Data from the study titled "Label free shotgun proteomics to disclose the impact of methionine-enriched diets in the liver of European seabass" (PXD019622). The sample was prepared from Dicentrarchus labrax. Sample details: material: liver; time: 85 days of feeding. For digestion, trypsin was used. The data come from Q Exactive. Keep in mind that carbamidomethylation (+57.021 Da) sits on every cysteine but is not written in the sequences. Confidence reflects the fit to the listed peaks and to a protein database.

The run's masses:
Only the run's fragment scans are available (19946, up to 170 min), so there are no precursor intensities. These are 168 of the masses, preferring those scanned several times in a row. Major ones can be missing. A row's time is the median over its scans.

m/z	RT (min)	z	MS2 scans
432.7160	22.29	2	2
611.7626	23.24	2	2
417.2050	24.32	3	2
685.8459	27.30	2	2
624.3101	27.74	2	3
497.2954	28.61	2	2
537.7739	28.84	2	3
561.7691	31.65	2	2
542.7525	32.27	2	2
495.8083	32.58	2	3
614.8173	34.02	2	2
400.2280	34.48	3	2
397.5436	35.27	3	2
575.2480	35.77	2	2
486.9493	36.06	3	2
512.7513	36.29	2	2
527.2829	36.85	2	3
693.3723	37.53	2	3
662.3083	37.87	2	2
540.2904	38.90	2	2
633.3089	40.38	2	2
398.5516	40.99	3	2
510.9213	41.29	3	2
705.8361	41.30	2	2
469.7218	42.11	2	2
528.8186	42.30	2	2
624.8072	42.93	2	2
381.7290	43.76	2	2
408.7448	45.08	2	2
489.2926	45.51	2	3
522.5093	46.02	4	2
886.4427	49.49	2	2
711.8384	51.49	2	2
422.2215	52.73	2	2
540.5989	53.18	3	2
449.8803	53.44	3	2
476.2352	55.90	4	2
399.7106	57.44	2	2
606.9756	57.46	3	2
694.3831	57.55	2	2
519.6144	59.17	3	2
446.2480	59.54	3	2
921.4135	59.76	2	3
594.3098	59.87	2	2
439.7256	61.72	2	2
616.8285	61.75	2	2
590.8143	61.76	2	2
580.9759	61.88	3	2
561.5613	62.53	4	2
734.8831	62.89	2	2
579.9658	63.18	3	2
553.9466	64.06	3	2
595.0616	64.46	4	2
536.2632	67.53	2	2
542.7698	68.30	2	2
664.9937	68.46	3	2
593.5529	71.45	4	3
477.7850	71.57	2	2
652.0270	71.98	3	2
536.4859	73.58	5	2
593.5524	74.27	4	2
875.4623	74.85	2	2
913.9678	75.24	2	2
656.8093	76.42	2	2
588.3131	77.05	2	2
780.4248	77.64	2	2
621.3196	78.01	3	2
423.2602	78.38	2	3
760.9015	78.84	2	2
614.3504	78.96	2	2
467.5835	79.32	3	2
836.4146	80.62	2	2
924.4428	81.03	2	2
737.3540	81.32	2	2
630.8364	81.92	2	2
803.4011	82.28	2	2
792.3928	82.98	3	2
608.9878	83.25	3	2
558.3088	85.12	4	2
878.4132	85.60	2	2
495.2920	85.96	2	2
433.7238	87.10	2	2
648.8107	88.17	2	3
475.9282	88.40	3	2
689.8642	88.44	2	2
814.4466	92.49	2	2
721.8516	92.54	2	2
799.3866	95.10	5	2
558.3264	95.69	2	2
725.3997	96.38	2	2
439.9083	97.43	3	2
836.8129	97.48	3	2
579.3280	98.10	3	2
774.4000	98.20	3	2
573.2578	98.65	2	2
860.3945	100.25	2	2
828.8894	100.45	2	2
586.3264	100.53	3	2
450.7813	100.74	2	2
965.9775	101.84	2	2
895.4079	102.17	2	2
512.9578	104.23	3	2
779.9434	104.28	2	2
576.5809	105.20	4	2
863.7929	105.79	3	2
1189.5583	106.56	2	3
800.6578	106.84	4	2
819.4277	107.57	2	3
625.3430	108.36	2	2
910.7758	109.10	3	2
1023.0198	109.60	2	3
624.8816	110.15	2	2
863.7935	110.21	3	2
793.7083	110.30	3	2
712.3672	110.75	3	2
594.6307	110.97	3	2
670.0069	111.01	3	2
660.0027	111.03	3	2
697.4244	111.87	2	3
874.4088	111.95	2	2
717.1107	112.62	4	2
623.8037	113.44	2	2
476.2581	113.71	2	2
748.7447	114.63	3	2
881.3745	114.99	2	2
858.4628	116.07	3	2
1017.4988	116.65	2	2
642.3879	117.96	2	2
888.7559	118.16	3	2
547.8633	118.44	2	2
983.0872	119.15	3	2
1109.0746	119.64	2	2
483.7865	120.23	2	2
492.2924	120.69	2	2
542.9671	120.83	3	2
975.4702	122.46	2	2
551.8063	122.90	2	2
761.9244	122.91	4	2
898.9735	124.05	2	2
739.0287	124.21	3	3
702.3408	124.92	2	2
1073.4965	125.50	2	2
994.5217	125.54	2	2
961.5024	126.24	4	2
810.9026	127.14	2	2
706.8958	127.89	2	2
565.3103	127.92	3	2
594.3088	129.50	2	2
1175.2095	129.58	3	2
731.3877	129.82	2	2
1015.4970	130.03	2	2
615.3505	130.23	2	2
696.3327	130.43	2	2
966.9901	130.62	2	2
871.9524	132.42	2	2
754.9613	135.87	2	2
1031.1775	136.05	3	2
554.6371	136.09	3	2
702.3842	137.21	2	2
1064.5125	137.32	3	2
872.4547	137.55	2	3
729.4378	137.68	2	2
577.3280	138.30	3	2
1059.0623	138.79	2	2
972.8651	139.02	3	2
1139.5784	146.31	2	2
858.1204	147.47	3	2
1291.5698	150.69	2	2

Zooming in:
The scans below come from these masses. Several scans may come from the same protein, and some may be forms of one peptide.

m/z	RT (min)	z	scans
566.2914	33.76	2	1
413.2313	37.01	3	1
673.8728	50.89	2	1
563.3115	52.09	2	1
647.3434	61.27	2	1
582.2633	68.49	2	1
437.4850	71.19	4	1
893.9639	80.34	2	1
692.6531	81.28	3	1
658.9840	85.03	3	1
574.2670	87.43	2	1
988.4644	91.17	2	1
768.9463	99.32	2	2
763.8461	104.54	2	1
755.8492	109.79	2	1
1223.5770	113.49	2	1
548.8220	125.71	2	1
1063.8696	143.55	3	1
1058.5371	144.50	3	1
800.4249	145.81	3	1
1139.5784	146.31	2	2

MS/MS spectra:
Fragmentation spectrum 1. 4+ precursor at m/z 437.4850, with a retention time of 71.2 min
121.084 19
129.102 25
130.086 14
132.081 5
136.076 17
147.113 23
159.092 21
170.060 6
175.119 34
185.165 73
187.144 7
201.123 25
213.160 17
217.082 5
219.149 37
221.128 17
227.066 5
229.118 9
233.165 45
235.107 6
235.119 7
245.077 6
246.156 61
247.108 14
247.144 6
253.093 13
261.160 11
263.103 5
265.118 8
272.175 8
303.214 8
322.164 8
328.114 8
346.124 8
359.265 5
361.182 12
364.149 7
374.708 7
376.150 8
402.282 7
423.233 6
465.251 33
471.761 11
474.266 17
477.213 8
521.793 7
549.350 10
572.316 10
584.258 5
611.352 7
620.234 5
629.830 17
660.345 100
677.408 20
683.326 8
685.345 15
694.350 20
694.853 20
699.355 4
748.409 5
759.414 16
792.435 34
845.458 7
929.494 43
Candidate peptides:
- LFVEDTIHDQFVKR [99%]
Identified fragments: y1 (175.12); a2 (233.17); b2 (261.16); y2 (303.21); int. EDT-H2O (328.11); int. EDT (346.12); y3 (402.28); y7²⁺ (465.25); y8²⁺ (521.79); y4 (549.35); y9²⁺ (572.32); y10²⁺ (629.83); y5 (677.41); y11-H2O²⁺ (685.35); y11²⁺ (694.35); y11²⁺ M+1 (694.85); y6 (792.44); y7 (929.49)
Another precursor seems to contribute: EYTFDFPPHHDVIK (4+), giving y1 (147.11); y3 (359.27); y5 (611.35); y6 (748.41); y7 (845.46)

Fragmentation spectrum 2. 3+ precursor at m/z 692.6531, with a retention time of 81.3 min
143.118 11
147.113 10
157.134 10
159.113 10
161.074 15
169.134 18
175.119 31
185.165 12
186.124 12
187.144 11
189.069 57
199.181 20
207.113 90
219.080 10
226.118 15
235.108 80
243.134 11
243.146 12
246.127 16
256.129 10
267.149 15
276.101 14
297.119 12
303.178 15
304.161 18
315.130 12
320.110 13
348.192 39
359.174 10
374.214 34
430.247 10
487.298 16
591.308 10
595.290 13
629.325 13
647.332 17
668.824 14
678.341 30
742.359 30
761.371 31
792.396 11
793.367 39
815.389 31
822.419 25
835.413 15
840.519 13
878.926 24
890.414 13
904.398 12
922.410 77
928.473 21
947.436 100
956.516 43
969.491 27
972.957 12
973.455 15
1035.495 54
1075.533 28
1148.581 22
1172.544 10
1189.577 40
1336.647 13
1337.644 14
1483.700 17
Candidate peptides:
- MGMSSVFFNKGENCIAAGR [99%]
Identified fragments: a2 (161.07); y1 (175.12); b2 (189.07); int. GMS (276.10); y3 (303.18); b3 (320.11); y4 (374.21); y5 (487.30); y11²⁺ (595.29); y6 (647.33); y12²⁺ (668.82); y13²⁺ (742.36); y7 (761.37); y15²⁺ (835.41); y16²⁺ (878.93); y8 (890.41); y9 (947.44); y18²⁺ (972.96); y18²⁺ M+1 (973.46); y10 (1075.53); y11-NH3 (1172.54); y11 (1189.58); y12 (1336.65); y12 M+1 (1337.64); y13 (1483.70)

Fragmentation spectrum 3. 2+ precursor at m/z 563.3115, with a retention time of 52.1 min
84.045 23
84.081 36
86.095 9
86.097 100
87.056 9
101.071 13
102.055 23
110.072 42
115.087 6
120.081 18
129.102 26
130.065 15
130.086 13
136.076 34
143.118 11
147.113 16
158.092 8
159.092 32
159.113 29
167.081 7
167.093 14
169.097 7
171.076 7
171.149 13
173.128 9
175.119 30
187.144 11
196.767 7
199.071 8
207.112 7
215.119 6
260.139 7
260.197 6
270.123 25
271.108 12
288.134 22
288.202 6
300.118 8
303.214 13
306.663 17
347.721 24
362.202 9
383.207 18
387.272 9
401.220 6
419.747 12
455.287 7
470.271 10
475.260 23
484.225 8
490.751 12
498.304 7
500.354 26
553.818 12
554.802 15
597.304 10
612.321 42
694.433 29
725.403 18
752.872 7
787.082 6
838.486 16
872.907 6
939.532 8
Candidate peptides:
- WTLIHGDRK [99%]
Identified fragments: immonium K-NH3 (84.08); immonium L/I (86.10); immonium H (110.07); y1-H2O (129.10); y1-NH3 (130.09); y1 (147.11); immonium W (159.09); a2 (260.14); b2-H2O (270.12); b2 (288.13); y2 (303.21); y5²⁺ (306.66); b3-H2O (383.21); b3 (401.22); y7²⁺ (419.75); y8²⁺ (470.27); y4 (475.26); precursor-NH3²⁺ (554.80); y5 (612.32); y6 (725.40); y7 (838.49); y8 (939.53)

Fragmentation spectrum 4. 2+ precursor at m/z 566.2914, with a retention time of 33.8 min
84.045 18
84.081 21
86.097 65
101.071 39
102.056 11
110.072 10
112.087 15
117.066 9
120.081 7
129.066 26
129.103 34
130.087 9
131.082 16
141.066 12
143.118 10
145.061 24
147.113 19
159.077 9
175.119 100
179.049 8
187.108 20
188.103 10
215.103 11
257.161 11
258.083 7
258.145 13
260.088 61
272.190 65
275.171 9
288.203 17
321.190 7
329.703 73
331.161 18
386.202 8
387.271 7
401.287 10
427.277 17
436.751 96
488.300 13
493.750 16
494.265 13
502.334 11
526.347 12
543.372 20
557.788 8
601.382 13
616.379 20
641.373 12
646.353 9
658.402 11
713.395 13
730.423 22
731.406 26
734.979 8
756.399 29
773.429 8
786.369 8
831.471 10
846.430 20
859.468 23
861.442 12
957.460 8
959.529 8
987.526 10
Candidate peptides:
- SGDVDDVLRR [99%]
Identified fragments: immonium L/I (86.10); immonium R-NH3 (112.09); a2 (117.07); b2 (145.06); y1 (175.12); int. DV-CO (187.11); int. DV (215.10); b3 (260.09); y5-NH3²⁺ (321.19); y5²⁺ (329.70); y3-NH3 (427.28); y7²⁺ (436.75); y8²⁺ (494.27); y4-NH3 (526.35); y4 (543.37); y5-NH3 (641.37); y5 (658.40); y6-NH3 (756.40); y6 (773.43); b9 (957.46); y8 (987.53)
Another precursor seems to contribute: GAGTDDNTLIR (2+), giving b2 (129.07); y2 (288.20); y3 (401.29); y4 (502.33); y5 (616.38); y6 (731.41); y7 (846.43)

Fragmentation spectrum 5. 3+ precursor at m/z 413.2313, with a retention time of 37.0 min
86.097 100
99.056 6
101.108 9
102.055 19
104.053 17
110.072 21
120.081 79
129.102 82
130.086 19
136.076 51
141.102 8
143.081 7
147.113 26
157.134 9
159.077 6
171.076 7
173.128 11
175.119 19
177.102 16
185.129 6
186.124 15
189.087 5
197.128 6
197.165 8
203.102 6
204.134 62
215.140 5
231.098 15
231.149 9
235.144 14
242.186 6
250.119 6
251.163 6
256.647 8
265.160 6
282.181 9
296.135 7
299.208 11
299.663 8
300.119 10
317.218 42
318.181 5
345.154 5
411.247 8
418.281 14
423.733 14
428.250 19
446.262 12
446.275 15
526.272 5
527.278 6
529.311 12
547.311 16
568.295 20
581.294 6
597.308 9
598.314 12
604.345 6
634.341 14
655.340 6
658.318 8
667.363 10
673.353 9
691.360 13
Candidate peptides:
- KLGFTGSTEIGK [99%]
Identified fragments: immonium L/I (86.10); a1 (101.11); immonium E (102.06); immonium F (120.08); y1-H2O (129.10); y1-NH3 (130.09); b3-H2O²⁺ (141.10); y1 (147.11); int. TG (159.08); int. ST-H2O (171.08); y2-H2O (186.12); int. ST (189.09); int. TE-CO (203.10); y2 (204.13); int. TE (231.10); b2 (242.19); b5-H2O²⁺ (265.16); b3-NH3 (282.18); b3 (299.21); y3 (317.22); int. LGF (318.18); a4 (418.28); y4-H2O (428.25); y4 (446.26); b4 (446.28); b5-H2O (529.31); y5 (547.31); b6 (604.35); y6 (634.34); y7-H2O (673.35); y7 (691.36)

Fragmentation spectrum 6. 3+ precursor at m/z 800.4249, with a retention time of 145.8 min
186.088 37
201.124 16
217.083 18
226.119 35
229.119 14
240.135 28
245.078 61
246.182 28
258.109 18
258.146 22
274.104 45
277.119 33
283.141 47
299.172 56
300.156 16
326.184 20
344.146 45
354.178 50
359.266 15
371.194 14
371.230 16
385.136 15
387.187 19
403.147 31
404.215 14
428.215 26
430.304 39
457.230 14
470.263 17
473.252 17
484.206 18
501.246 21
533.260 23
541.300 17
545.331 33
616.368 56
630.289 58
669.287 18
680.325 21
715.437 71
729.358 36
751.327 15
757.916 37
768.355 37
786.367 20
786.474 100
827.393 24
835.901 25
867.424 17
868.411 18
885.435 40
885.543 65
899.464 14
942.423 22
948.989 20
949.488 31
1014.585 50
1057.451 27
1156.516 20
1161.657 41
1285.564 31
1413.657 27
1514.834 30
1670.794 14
Candidate peptides:
- NAIEDGSVVPGAGAFEVAVADALVK [90%]
Identified fragments: b2 (186.09); int. EV-CO (201.12); int. ED-CO (217.08); int. PGA (226.12); int. EV (229.12); int. ED (245.08); y2 (246.18); int. ADA (258.11); int. FE (277.12); int. PGAG (283.14); b3 (299.17); int. EVA (300.16); int. PGAGA (354.18); y3 (359.27); int. ADAL (371.19); b4 (428.22); y4 (430.30); int. PGAGAF (501.25); y5 (545.33); y6 (616.37); b7-H2O (669.29); y7 (715.44); y16²⁺ (757.92); b8-H2O (768.36); b8 (786.37); y8 (786.47); b9-H2O (867.42); b9-NH3 (868.41); b9 (885.44); y9 (885.54); y10 (1014.59); y11 (1161.66); y16 (1514.83)
Another precursor seems to contribute: SADEVLISGIKEVDDFFEQEK (3+), giving b3 (274.10); b4 (403.15); y3 (404.22); y4 (533.26); y5 (680.33); y6 (827.39); y7 (942.42); y8 (1057.45); y9 (1156.52); y10 (1285.56); y11 (1413.66); y14 (1670.79)

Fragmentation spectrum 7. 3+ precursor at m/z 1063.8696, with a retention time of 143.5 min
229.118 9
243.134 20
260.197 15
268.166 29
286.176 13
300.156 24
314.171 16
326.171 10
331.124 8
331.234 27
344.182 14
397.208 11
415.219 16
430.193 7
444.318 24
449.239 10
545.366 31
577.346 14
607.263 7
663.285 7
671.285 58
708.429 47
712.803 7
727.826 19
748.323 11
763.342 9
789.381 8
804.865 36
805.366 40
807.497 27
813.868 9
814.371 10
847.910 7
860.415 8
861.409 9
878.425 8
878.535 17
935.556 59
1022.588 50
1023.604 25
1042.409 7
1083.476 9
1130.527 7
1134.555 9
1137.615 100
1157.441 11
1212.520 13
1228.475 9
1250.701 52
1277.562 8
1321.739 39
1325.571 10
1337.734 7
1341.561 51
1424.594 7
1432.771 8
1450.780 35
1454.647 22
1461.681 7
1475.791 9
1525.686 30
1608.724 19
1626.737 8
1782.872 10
Candidate peptides:
- LADLM(ox)EEHQEELATIEAIDSGAVYTLALK [99%]
Identified fragments: int. DL (229.12); int. EL (243.13); y2 (260.20); int. LAT-H2O (268.17); int. LAT (286.18); b3 (300.16); int. ELA (314.17); int. TIE-H2O (326.17); int. DSGA (331.12); y3 (331.23); int. TIE (344.18); int. ELAT (415.22); y4 (444.32); int. YTLA (449.24); y5 (545.37); b11²⁺ (671.29); y6 (708.43); b12²⁺ (727.83); b13²⁺ (763.34); b14-H2O²⁺ (804.87); b14-H2O²⁺ M+1 (805.37); y7 (807.50); b14²⁺ (813.87); b14²⁺ M+1 (814.37); b15-H2O²⁺ (861.41); y8 (878.54); y9 (935.56); y10 (1022.59); b9 (1083.48); y11 (1137.62); b10 (1212.52); y12 (1250.70); b11-CH4SO (1277.56); y13 (1321.74); b11 (1341.56); y14-H2O (1432.77); y14 (1450.78); b12 (1454.65); b13-CH4SO (1461.68); b13 (1525.69); b14-H2O (1608.72); b14 (1626.74)

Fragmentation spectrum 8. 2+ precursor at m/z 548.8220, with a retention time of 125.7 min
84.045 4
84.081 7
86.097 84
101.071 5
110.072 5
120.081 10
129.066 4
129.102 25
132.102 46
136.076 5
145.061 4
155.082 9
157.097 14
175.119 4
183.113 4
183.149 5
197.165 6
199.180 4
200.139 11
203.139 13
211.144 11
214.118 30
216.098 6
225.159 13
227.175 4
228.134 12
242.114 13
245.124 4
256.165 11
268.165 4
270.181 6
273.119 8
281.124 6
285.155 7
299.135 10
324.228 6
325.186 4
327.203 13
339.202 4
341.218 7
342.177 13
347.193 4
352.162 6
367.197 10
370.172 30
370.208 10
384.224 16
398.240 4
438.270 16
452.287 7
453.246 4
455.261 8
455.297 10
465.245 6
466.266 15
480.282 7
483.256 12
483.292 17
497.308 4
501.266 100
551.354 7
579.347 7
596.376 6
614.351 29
Candidate peptides:
- GVVNILPGSGAL [99%]
Identified fragments: immonium L/I (86.10); int. GA-CO (101.07); int. GA (129.07); a2 (129.10); y1 (132.10); int. GS (145.06); int. PG (155.08); b2 (157.10); int. LP-CO (183.15); int. IL-CO (199.18); int. NI-CO (200.14); y2 (203.14); int. LP (211.14); int. VN (214.12); int. SGA (216.10); int. IL (227.18); int. NI (228.13); int. PGS (242.11); b3 (256.17); int. LPG (268.17); int. GSGA (273.12); int. PGSG (299.14); int. ILP (324.23); int. VNI (327.20); int. NIL (341.22); y4 (347.19); int. PGSGA (370.17); b4 (370.21); int. NILP (438.27); a5 (455.30); b5-NH3 (466.27); y6-H2O (483.26); b5 (483.29); y6 (501.27); b6-NH3 (579.35); b6 (596.38); y7 (614.35)

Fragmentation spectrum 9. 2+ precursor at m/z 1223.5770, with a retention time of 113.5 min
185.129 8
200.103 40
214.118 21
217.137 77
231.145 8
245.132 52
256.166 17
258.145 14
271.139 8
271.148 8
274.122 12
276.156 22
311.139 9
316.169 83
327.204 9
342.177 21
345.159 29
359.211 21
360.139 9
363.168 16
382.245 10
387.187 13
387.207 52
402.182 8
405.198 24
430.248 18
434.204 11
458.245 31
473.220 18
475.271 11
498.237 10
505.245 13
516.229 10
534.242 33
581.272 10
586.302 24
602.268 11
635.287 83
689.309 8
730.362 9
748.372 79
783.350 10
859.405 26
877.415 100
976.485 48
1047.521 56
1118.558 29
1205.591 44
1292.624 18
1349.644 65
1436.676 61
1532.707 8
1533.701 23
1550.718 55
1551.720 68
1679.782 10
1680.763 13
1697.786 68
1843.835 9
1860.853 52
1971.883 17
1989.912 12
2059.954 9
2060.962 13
Candidate peptides:
- MIAAAQYFNSGSSAAVELTEEEK [99%]
Identified fragments: int. IA (185.13); int. AQ (200.10); int. AAA (214.12); a2 (217.14); b2 (245.13); int. IAA (256.17); y2-H2O (258.15); int. AAQ (271.14); y2 (276.16); int. YF (311.14); b3 (316.17); int. IAAA (327.20); int. AAAQ (342.18); a4 (359.21); int. TEE (360.14); int. AQY (363.17); y3-H2O (387.19); b4 (387.21); y3 (405.20); a5 (430.25); int. AAQY (434.20); b5 (458.25); y4-H2O (516.23); y4 (534.24); b6 (586.30); y5 (635.29); y6-H2O (730.36); y6 (748.37); y7-H2O (859.41); y7 (877.42); y8 (976.49); y9 (1047.52); y10 (1118.56); y11 (1205.59); y12 (1292.62); y13 (1349.64); y14 (1436.68); y15-H2O (1532.71); y15-NH3 (1533.70); y15 (1550.72); b16-H2O (1551.72); y16-H2O (1679.78); b17-H2O (1680.76); y16 (1697.79); y17-NH3 (1843.84); y17 (1860.85); y18-NH3 (1971.88); y19 (2059.95); y19 M+1 (2060.96)

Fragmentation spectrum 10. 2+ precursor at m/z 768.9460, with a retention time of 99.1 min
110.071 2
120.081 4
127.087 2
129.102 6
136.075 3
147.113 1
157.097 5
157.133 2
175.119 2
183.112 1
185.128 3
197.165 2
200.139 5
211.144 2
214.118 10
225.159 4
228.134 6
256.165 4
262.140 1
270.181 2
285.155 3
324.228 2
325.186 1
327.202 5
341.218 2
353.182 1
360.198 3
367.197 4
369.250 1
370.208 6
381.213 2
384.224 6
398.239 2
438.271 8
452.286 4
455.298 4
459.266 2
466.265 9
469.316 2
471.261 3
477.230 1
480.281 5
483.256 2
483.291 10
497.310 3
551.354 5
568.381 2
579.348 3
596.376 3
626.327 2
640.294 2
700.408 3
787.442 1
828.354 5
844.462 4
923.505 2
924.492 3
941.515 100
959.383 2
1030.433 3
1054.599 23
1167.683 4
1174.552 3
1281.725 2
Compared with scan 8, this peptide measures about 440.25 Da heavier. Recurring here: that scan's b2, b3, b4, b5 and b6. Shifted by that mass: that scan's y4 to 787.44 (y8 here), y6 to 941.52 (y10 here), y7 to 1054.60 (y11 here).
Candidate peptides:
- GVVNILPGSGALVGQR [99%]
Identified fragments: a2 (129.10); b2 (157.10); int. AL-CO (157.13); y1 (175.12); int. AL (185.13); int. NI-CO (200.14); int. LP (211.14); int. VN (214.12); int. NI (228.13); b3 (256.17); int. LVG (270.18); int. VGQ (285.16); int. ILP (324.23); int. VNI (327.20); int. NIL (341.22); b4-NH3 (353.18); y3 (360.20); b4 (370.21); int. LVGQ (398.24); int. NILP (438.27); a5 (455.30); y4 (459.27); b5-NH3 (466.27); y10²⁺ (471.26); int. PGSGAL (483.26); b5 (483.29); a6 (568.38); b6-NH3 (579.35); b6 (596.38); y7 (700.41); y8 (787.44); y9 (844.46); y10-H2O (923.51); y10-NH3 (924.49); y10 (941.52); y11 (1054.60); y12 (1167.68); y13 (1281.73)

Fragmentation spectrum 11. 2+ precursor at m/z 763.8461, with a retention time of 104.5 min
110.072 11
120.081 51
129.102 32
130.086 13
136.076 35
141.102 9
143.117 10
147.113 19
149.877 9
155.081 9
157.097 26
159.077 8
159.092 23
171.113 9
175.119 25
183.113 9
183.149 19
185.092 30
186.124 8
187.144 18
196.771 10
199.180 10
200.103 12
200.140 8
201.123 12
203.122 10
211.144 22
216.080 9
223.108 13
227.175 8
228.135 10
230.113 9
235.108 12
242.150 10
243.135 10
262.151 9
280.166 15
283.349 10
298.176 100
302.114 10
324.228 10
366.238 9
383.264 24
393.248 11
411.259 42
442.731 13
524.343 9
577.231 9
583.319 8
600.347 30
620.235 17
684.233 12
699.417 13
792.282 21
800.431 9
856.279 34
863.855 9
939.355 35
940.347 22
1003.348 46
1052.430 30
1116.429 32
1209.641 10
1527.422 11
Candidate peptides:
- SPLIIFGDCDM(ox)DK [99%]
Identified fragments: immonium F (120.08); y1-H2O (129.10); y1-NH3 (130.09); y1 (147.11); a2 (157.10); b2 (185.09); b3-H2O (280.17); b3 (298.18); int. PLI (324.23); a4 (383.26); b4-H2O (393.25); b4 (411.26); b5 (524.34); y5-CH4SO (620.24); y5 (684.23); y7-CH4SO (792.28); y7 (856.28); y8-CH4SO (939.36); y8 (1003.35); y9-CH4SO (1052.43); y9 (1116.43)

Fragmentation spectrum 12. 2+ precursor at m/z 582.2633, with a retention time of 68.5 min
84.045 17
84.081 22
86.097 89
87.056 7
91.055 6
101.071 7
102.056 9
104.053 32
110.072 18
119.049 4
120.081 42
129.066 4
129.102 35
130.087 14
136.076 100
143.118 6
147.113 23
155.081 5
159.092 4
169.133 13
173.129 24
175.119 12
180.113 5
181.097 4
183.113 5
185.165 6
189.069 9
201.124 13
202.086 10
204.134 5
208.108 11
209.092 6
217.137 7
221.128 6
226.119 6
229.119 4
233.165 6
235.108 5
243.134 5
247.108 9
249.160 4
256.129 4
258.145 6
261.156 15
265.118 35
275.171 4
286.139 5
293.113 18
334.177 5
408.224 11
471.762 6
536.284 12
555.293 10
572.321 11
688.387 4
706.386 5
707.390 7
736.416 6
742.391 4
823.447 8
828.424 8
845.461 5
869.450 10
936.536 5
Candidate peptides:
- MGM(ox)SSVFFNK [95%]
Identified fragments: immonium K-NH3 (84.08); immonium N (87.06); immonium M (104.05); immonium F (120.08); y1-H2O (129.10); y1-NH3 (130.09); y1 (147.11); b2 (189.07); y2 (261.16); y3 (408.22); y4 (555.29); y7 (828.42)

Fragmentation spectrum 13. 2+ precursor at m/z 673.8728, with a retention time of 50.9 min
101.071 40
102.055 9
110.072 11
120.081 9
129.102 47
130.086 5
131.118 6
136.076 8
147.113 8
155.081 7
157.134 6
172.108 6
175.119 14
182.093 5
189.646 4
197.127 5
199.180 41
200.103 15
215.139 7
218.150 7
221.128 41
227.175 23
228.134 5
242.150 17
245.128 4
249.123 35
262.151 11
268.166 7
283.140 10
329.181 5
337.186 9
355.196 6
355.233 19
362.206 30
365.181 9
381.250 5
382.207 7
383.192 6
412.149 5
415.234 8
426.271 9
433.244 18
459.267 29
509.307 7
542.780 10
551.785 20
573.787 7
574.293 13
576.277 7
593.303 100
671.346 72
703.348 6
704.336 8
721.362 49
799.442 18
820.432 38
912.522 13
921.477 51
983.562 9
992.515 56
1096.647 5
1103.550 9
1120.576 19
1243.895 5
Candidate peptides:
- LLQATVQPAYSR [99%]
Identified fragments: immonium Q (101.07); immonium Y (136.08); int. QA-CO (172.11); y1 (175.12); a2 (199.18); int. QA (200.10); b2 (227.18); int. VQ (228.13); int. LQ (242.15); y2 (262.15); int. TVQ (329.18); b3 (355.23); b4 (426.27); b5-H2O (509.31); y10-H2O²⁺ (551.79); y5-NH3 (576.28); y5 (593.30); y6-H2O (703.35); y6-NH3 (704.34); y6 (721.36); y7 (820.43); y8 (921.48); y9 (992.52); y10-NH3 (1103.55); y10 (1120.58)

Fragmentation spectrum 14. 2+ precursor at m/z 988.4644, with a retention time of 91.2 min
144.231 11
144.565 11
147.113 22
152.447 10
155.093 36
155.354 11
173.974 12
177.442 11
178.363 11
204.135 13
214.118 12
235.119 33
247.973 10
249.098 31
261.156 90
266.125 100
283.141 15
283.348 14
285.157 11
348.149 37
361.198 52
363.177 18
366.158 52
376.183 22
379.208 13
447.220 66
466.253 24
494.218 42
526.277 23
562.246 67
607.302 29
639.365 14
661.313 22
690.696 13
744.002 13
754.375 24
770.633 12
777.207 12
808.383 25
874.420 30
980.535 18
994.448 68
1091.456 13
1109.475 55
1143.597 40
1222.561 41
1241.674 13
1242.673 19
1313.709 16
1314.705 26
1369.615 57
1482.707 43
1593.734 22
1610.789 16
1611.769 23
Candidate peptides:
- MPHQLFIN(deam)GEFVDADGGK [99%]
Identified fragments: y1 (147.11); y2 (204.14); int. PH (235.12); y3 (261.16); int. HQ (266.13); b3-H2O (348.15); int. PHQ (363.18); b3 (366.16); y4 (376.18); int. HQL (379.21); y5 (447.22); b4 (494.22); int. HQLF (526.28); y6 (562.25); b5 (607.30); y7 (661.31); b6 (754.38); y8 (808.38); y16²⁺ (874.42); y10 (994.45); y11-H2O (1091.46); y11 (1109.48); y12 (1222.56); y14 (1482.71); y15-NH3 (1593.73)

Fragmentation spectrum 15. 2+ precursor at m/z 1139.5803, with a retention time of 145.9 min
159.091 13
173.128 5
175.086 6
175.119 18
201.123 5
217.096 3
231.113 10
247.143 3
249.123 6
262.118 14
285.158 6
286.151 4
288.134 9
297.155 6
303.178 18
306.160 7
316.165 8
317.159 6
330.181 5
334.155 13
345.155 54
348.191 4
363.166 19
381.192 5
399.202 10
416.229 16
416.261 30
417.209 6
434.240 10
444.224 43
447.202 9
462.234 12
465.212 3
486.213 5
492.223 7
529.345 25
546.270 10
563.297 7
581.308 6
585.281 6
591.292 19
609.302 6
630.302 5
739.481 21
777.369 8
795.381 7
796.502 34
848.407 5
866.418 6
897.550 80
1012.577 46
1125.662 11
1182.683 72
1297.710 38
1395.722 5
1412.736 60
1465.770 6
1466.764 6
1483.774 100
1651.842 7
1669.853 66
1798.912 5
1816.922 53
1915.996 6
Candidate peptides:
- GGFTVFWADDGLDTGPILLQR [99%]
Identified fragments: immonium W (159.09); int. TV-CO (173.13); y1 (175.12); int. TV (201.12); int. FT-H2O (231.11); int. VF (247.14); int. FT (249.12); b3 (262.12); y2-NH3 (286.15); y2 (303.18); int. FW-CO (306.16); int. FTV-H2O (330.18); int. FW (334.16); b4-H2O (345.16); int. FTV (348.19); b4 (363.17); y3 (416.26); a5 (434.24); b5-H2O (444.22); b5 (462.23); y4 (529.35); a6 (581.31); b6-H2O (591.29); b6 (609.30); y6 (739.48); b7-H2O (777.37); b7 (795.38); y7 (796.50); b8-H2O (848.41); b8 (866.42); y8 (897.55); y9 (1012.58); y10 (1125.66); y11 (1182.68); y12 (1297.71); y13-NH3 (1395.72); y13 (1412.74); y14-H2O (1465.77); y14-H2O M+1 (1466.76); y14 (1483.77); y15-H2O (1651.84); y15 (1669.85); y16-H2O (1798.91); y16 (1816.92); y17 (1916.00)

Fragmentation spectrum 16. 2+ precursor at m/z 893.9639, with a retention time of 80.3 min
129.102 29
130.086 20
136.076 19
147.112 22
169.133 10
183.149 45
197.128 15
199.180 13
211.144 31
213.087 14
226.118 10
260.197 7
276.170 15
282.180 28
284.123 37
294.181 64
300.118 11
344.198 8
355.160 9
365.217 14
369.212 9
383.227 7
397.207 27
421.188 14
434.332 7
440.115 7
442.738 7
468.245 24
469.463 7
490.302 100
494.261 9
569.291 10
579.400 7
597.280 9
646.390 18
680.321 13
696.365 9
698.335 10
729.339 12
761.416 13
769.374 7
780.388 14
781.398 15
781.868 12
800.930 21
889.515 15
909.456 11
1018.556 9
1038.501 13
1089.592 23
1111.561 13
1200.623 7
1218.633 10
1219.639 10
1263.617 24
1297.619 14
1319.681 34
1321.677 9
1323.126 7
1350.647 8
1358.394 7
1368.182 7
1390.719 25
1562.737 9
Candidate peptides:
- ADPLATEAEKDGVPVFK [99%]
Identified fragments: y1-H2O (129.10); y1-NH3 (130.09); y1 (147.11); int. VP-CO (169.13); int. PL-CO (183.15); int. VP (197.13); int. PL (211.14); int. DP (213.09); y2-H2O (276.17); int. PLA (282.18); b3 (284.12); y2 (294.18); int. PVF (344.20); a4 (369.21); int. PLAT (383.23); b4 (397.21); b5 (468.25); y4 (490.30); b6 (569.29); y6 (646.39); b7-H2O (680.32); b7 (698.34); y7 (761.42); b8 (769.37); y15²⁺ (800.93); y8 (889.52); y9 (1018.56); y10 (1089.59); y11-H2O (1200.62); y11 (1218.63); y11 M+1 (1219.64); b13 (1297.62); y12 (1319.68); y13 (1390.72)

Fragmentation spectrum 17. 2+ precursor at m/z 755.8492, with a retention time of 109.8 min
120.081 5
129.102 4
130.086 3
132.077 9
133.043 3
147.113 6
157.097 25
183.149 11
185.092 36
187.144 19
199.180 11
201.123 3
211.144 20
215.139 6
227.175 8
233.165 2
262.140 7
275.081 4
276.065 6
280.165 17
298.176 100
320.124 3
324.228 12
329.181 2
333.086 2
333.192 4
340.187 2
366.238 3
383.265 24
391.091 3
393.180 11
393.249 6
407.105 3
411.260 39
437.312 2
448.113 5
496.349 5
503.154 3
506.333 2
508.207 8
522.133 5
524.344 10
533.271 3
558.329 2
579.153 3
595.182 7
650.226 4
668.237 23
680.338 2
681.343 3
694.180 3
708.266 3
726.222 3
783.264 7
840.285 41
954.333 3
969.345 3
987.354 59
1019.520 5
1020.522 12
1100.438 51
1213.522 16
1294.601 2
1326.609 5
Relative to scan 11, the neutral mass is about 15.99 Da lighter. Shared peaks include that scan's b2, b3, b4, b5 and y1. Shifted by that mass: scan 11's y5 to 668.24, y7 to 840.29, y8 to 987.35, y9 to 1100.44.
Candidate peptides:
- SPLIIFGDCDMDK [99%]
Identified fragments: immonium F (120.08); y1-H2O (129.10); y1-NH3 (130.09); immonium C(cam) (133.04); y1 (147.11); a2 (157.10); int. PL-CO (183.15); b2 (185.09); int. LI-CO (199.18); int. PL (211.14); int. LI (227.18); y2 (262.14); int. DC (276.07); b3-H2O (280.17); b3 (298.18); int. FGD (320.12); int. PLI (324.23); int. GDC (333.09); a4 (383.27); int. DCD (391.09); y3 (393.18); b4-H2O (393.25); int. CDM (407.11); b4 (411.26); int. PLII (437.31); int. GDCD (448.11); a5 (496.35); b5-H2O (506.33); y4 (508.21); int. DCDM (522.13); b5 (524.34); y5-H2O (650.23); y5 (668.24); y6 (783.26); y7 (840.29); y8-H2O (969.35); y8 (987.35); y9 (1100.44); y10 (1213.52); y11 (1326.61)
Another precursor seems to contribute: TLNCPELFAEWK (2+), giving b2 (215.14); b3 (329.18); y2 (333.19); y4 (533.27); y5 (680.34); y8 (1019.52)

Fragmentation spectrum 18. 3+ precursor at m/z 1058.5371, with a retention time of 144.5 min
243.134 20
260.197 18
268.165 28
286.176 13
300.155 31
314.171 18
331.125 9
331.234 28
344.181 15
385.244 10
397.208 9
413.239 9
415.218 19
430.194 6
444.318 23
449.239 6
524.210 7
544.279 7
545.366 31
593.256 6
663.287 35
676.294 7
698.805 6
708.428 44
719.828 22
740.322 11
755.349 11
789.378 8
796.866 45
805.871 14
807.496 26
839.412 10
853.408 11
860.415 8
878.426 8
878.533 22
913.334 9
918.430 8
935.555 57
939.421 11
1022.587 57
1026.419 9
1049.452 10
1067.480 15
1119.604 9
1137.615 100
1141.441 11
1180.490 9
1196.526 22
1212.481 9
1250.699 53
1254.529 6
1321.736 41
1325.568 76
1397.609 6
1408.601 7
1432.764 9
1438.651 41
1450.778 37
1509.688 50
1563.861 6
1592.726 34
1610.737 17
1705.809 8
Relative to scan 7, this peptide measures about 16.00 Da lighter. The peaks in common include that scan's y7, y8, y9, y10, y11, y12, y13 and y14. Shifted by that mass, divided by the ion's charge: that scan's b9 to 1067.48, b10 to 1196.53, b11 to 1325.57, b11²⁺ to 663.29, b12 to 1438.65.
Candidate peptides:
- LADLMEEHQEELATIEAIDSGAVYTLALK [99%]
Identified fragments: int. EL (243.13); y2 (260.20); int. LAT-H2O (268.17); int. LAT (286.18); b3 (300.16); int. ELA (314.17); int. DSGA (331.13); y3 (331.23); int. TIE (344.18); a4 (385.24); b4 (413.24); int. ELAT (415.22); y4 (444.32); int. YTLA (449.24); int. EEHQ (524.21); b5 (544.28); y5 (545.37); b11²⁺ (663.29); y6 (708.43); b12²⁺ (719.83); b13²⁺ (755.35); b14-H2O²⁺ (796.87); b14²⁺ (805.87); y7 (807.50); b15-H2O²⁺ (853.41); y8 (878.53); b16-NH3²⁺ (918.43); y9 (935.56); b8 (939.42); y10 (1022.59); b9 (1067.48); y11-H2O (1119.60); y11 (1137.62); b10 (1196.53); y12 (1250.70); y13 (1321.74); b11 (1325.57); y14-H2O (1432.76); b12 (1438.65); y14 (1450.78); b13 (1509.69); y15 (1563.86); b14-H2O (1592.73); b14 (1610.74); b15-H2O (1705.81)

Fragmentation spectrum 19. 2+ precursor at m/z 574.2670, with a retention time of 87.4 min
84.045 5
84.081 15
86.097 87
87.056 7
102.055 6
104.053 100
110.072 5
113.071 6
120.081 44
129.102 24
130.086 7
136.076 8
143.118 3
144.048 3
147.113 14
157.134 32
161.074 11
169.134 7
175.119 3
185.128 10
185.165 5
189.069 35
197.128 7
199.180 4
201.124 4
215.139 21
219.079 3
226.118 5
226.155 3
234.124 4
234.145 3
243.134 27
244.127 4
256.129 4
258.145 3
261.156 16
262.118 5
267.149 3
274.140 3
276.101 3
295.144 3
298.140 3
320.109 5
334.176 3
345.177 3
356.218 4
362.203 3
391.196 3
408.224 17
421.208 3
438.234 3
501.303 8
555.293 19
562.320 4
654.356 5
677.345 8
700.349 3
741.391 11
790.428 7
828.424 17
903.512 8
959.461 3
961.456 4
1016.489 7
Compared with scan 12, the neutral mass is about 15.99 Da lighter. Recurring here: that scan's b2, y1, y2, y3, y4 and y7.
Candidate peptides:
- MGMSSVFFNK [99%]
Identified fragments: immonium K-NH3 (84.08); immonium N (87.06); immonium M (104.05); immonium F (120.08); y1-H2O (129.10); y1-NH3 (130.09); y1 (147.11); a2 (161.07); b2 (189.07); int. MS (219.08); int. FN-CO (234.12); y2-NH3 (244.13); int. SSV-H2O (256.13); y2 (261.16); int. FN (262.12); int. FF-CO (267.15); int. SSV (274.14); int. GMS (276.10); int. FF (295.14); b3 (320.11); int. SVF (334.18); y3-NH3 (391.20); y3 (408.22); int. SSVF (421.21); y4 (555.29); y5 (654.36); y6 (741.39); y7 (828.42); y8 (959.46); y9 (1016.49)

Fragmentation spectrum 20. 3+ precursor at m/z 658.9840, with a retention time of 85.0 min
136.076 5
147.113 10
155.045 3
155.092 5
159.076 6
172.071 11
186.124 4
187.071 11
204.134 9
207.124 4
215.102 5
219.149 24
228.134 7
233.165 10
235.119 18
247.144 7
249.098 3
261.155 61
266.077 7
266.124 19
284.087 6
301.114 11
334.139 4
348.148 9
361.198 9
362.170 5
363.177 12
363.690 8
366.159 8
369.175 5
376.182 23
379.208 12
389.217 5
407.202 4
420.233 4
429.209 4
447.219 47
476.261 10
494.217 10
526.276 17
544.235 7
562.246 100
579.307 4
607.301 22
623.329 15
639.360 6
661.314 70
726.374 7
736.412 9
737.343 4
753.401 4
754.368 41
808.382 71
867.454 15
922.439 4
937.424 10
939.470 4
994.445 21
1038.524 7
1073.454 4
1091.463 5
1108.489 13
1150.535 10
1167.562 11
Relative to scan 14, this peptide measures about 0.98 Da lighter. The peaks in common include scan 14's y2, y3, y4, y5, y6, y7, y8 and y10. Shifted by that mass: that scan's y11 to 1108.49.
Candidate peptides:
- MPHQLFINGEFVDADGGK [99%]
Identified fragments: y1 (147.11); int. GE-CO (159.08); int. NG (172.07); y2-H2O (186.12); int. GE (187.07); y2 (204.13); int. PH-CO (207.12); int. VD (215.10); int. FV-CO (219.15); int. IN (228.13); int. PH (235.12); int. FV (247.14); y3 (261.16); int. HQ (266.12); int. NGE (301.11); int. GEF (334.14); b3-H2O (348.15); int. FVD (362.17); int. PHQ (363.18); b3 (366.16); b6-NH3²⁺ (369.18); y4 (376.18); int. HQL (379.21); int. QLF (389.22); y5-H2O (429.21); y5 (447.22); int. PHQL (476.26); b4 (494.22); int. HQLF (526.28); y6-H2O (544.24); y6 (562.25); a5 (579.31); b5 (607.30); int. PHQLF (623.33); y7 (661.31); a6 (726.37); int. PHQLFI (736.41); b6-NH3 (737.34); b6 (754.37); y8 (808.38); b7 (867.45); y9 (937.42); y10 (994.45); b9 (1038.52); y11-NH3 (1091.46); y11 (1108.49); b10-NH3 (1150.54); b10 (1167.56)

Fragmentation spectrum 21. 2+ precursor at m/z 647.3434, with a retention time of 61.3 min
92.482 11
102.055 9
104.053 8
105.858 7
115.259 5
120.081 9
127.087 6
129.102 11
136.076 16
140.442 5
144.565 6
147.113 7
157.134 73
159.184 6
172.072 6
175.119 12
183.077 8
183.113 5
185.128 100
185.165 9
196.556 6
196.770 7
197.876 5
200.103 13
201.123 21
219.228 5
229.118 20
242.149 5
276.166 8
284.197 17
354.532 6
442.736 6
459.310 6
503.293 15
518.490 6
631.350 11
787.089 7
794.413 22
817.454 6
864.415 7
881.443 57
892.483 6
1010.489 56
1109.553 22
Candidate peptides:
- ALVESYQNLTR [99%]
Identified fragments: immonium E (102.06); immonium Y (136.08); a2 (157.13); y1 (175.12); b2 (185.13); int. VE-CO (201.12); int. VE (229.12); y2 (276.17); b3 (284.20); y4 (503.29); y5 (631.35); y6 (794.41); y7-NH3 (864.42); y7 (881.44); y8 (1010.49); y9 (1109.55)

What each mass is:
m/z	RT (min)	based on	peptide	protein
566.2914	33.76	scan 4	SGDVDDVLRR	aldh1l1
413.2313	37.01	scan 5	KLGFTGSTEIGK	aldh1l1
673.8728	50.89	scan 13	LLQATVQPAYSR	beta-N-acetylhexosaminidase (A0A8C4DY28)
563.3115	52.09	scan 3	WTLIHGDRK	aldh1l1
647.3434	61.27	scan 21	ALVESYQNLTR	abi1a
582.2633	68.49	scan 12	MGM(ox)SSVFFNK	aldh1l1
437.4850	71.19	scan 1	LFVEDTIHDQFVKR	aldh1l1
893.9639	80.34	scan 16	ADPLATEAEKDGVPVFK	aldh1l1
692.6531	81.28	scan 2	MGMSSVFFNKGENCIAAGR	aldh1l1
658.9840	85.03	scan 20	MPHQLFINGEFVDADGGK	aldh1l1
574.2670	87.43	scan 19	MGMSSVFFNK	aldh1l1
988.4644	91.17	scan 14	MPHQLFIN(deam)GEFVDADGGK	aldh1l1
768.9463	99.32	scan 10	GVVNILPGSGALVGQR	aldh1l1
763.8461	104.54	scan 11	SPLIIFGDCDM(ox)DK	aldh1l1
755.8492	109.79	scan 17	SPLIIFGDCDMDK	aldh1l1
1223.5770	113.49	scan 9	MIAAAQYFNSGSSAAVELTEEEK	aldh1l1
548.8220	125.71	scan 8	GVVNILPGSGAL	aldh1l1
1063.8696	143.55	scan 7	LADLM(ox)EEHQEELATIEAIDSGAVYTLALK	aldh1l1
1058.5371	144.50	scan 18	LADLMEEHQEELATIEAIDSGAVYTLALK	aldh1l1
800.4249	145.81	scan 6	NAIEDGSVVPGAGAFEVAVADALVK	cct6a
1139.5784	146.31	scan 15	GGFTVFWADDGLDTGPILLQR	aldh1l1

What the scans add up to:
- Scans 1, 2, 3, 4, 5, 7, 8, 9, 10, 11, 12, 14, 15, 16, 17, 18, 19 and 20: 14 peptides of 10-formyltetrahydrofolate dehydrogenase (aldh1l1, A0A8P4KKV0). These scans cover residues 39-55, 121-150, 298-320, 419-436, 491-519, 620-635, 644-655, 677-689, 693-725 and 816-825 of its 901 residues.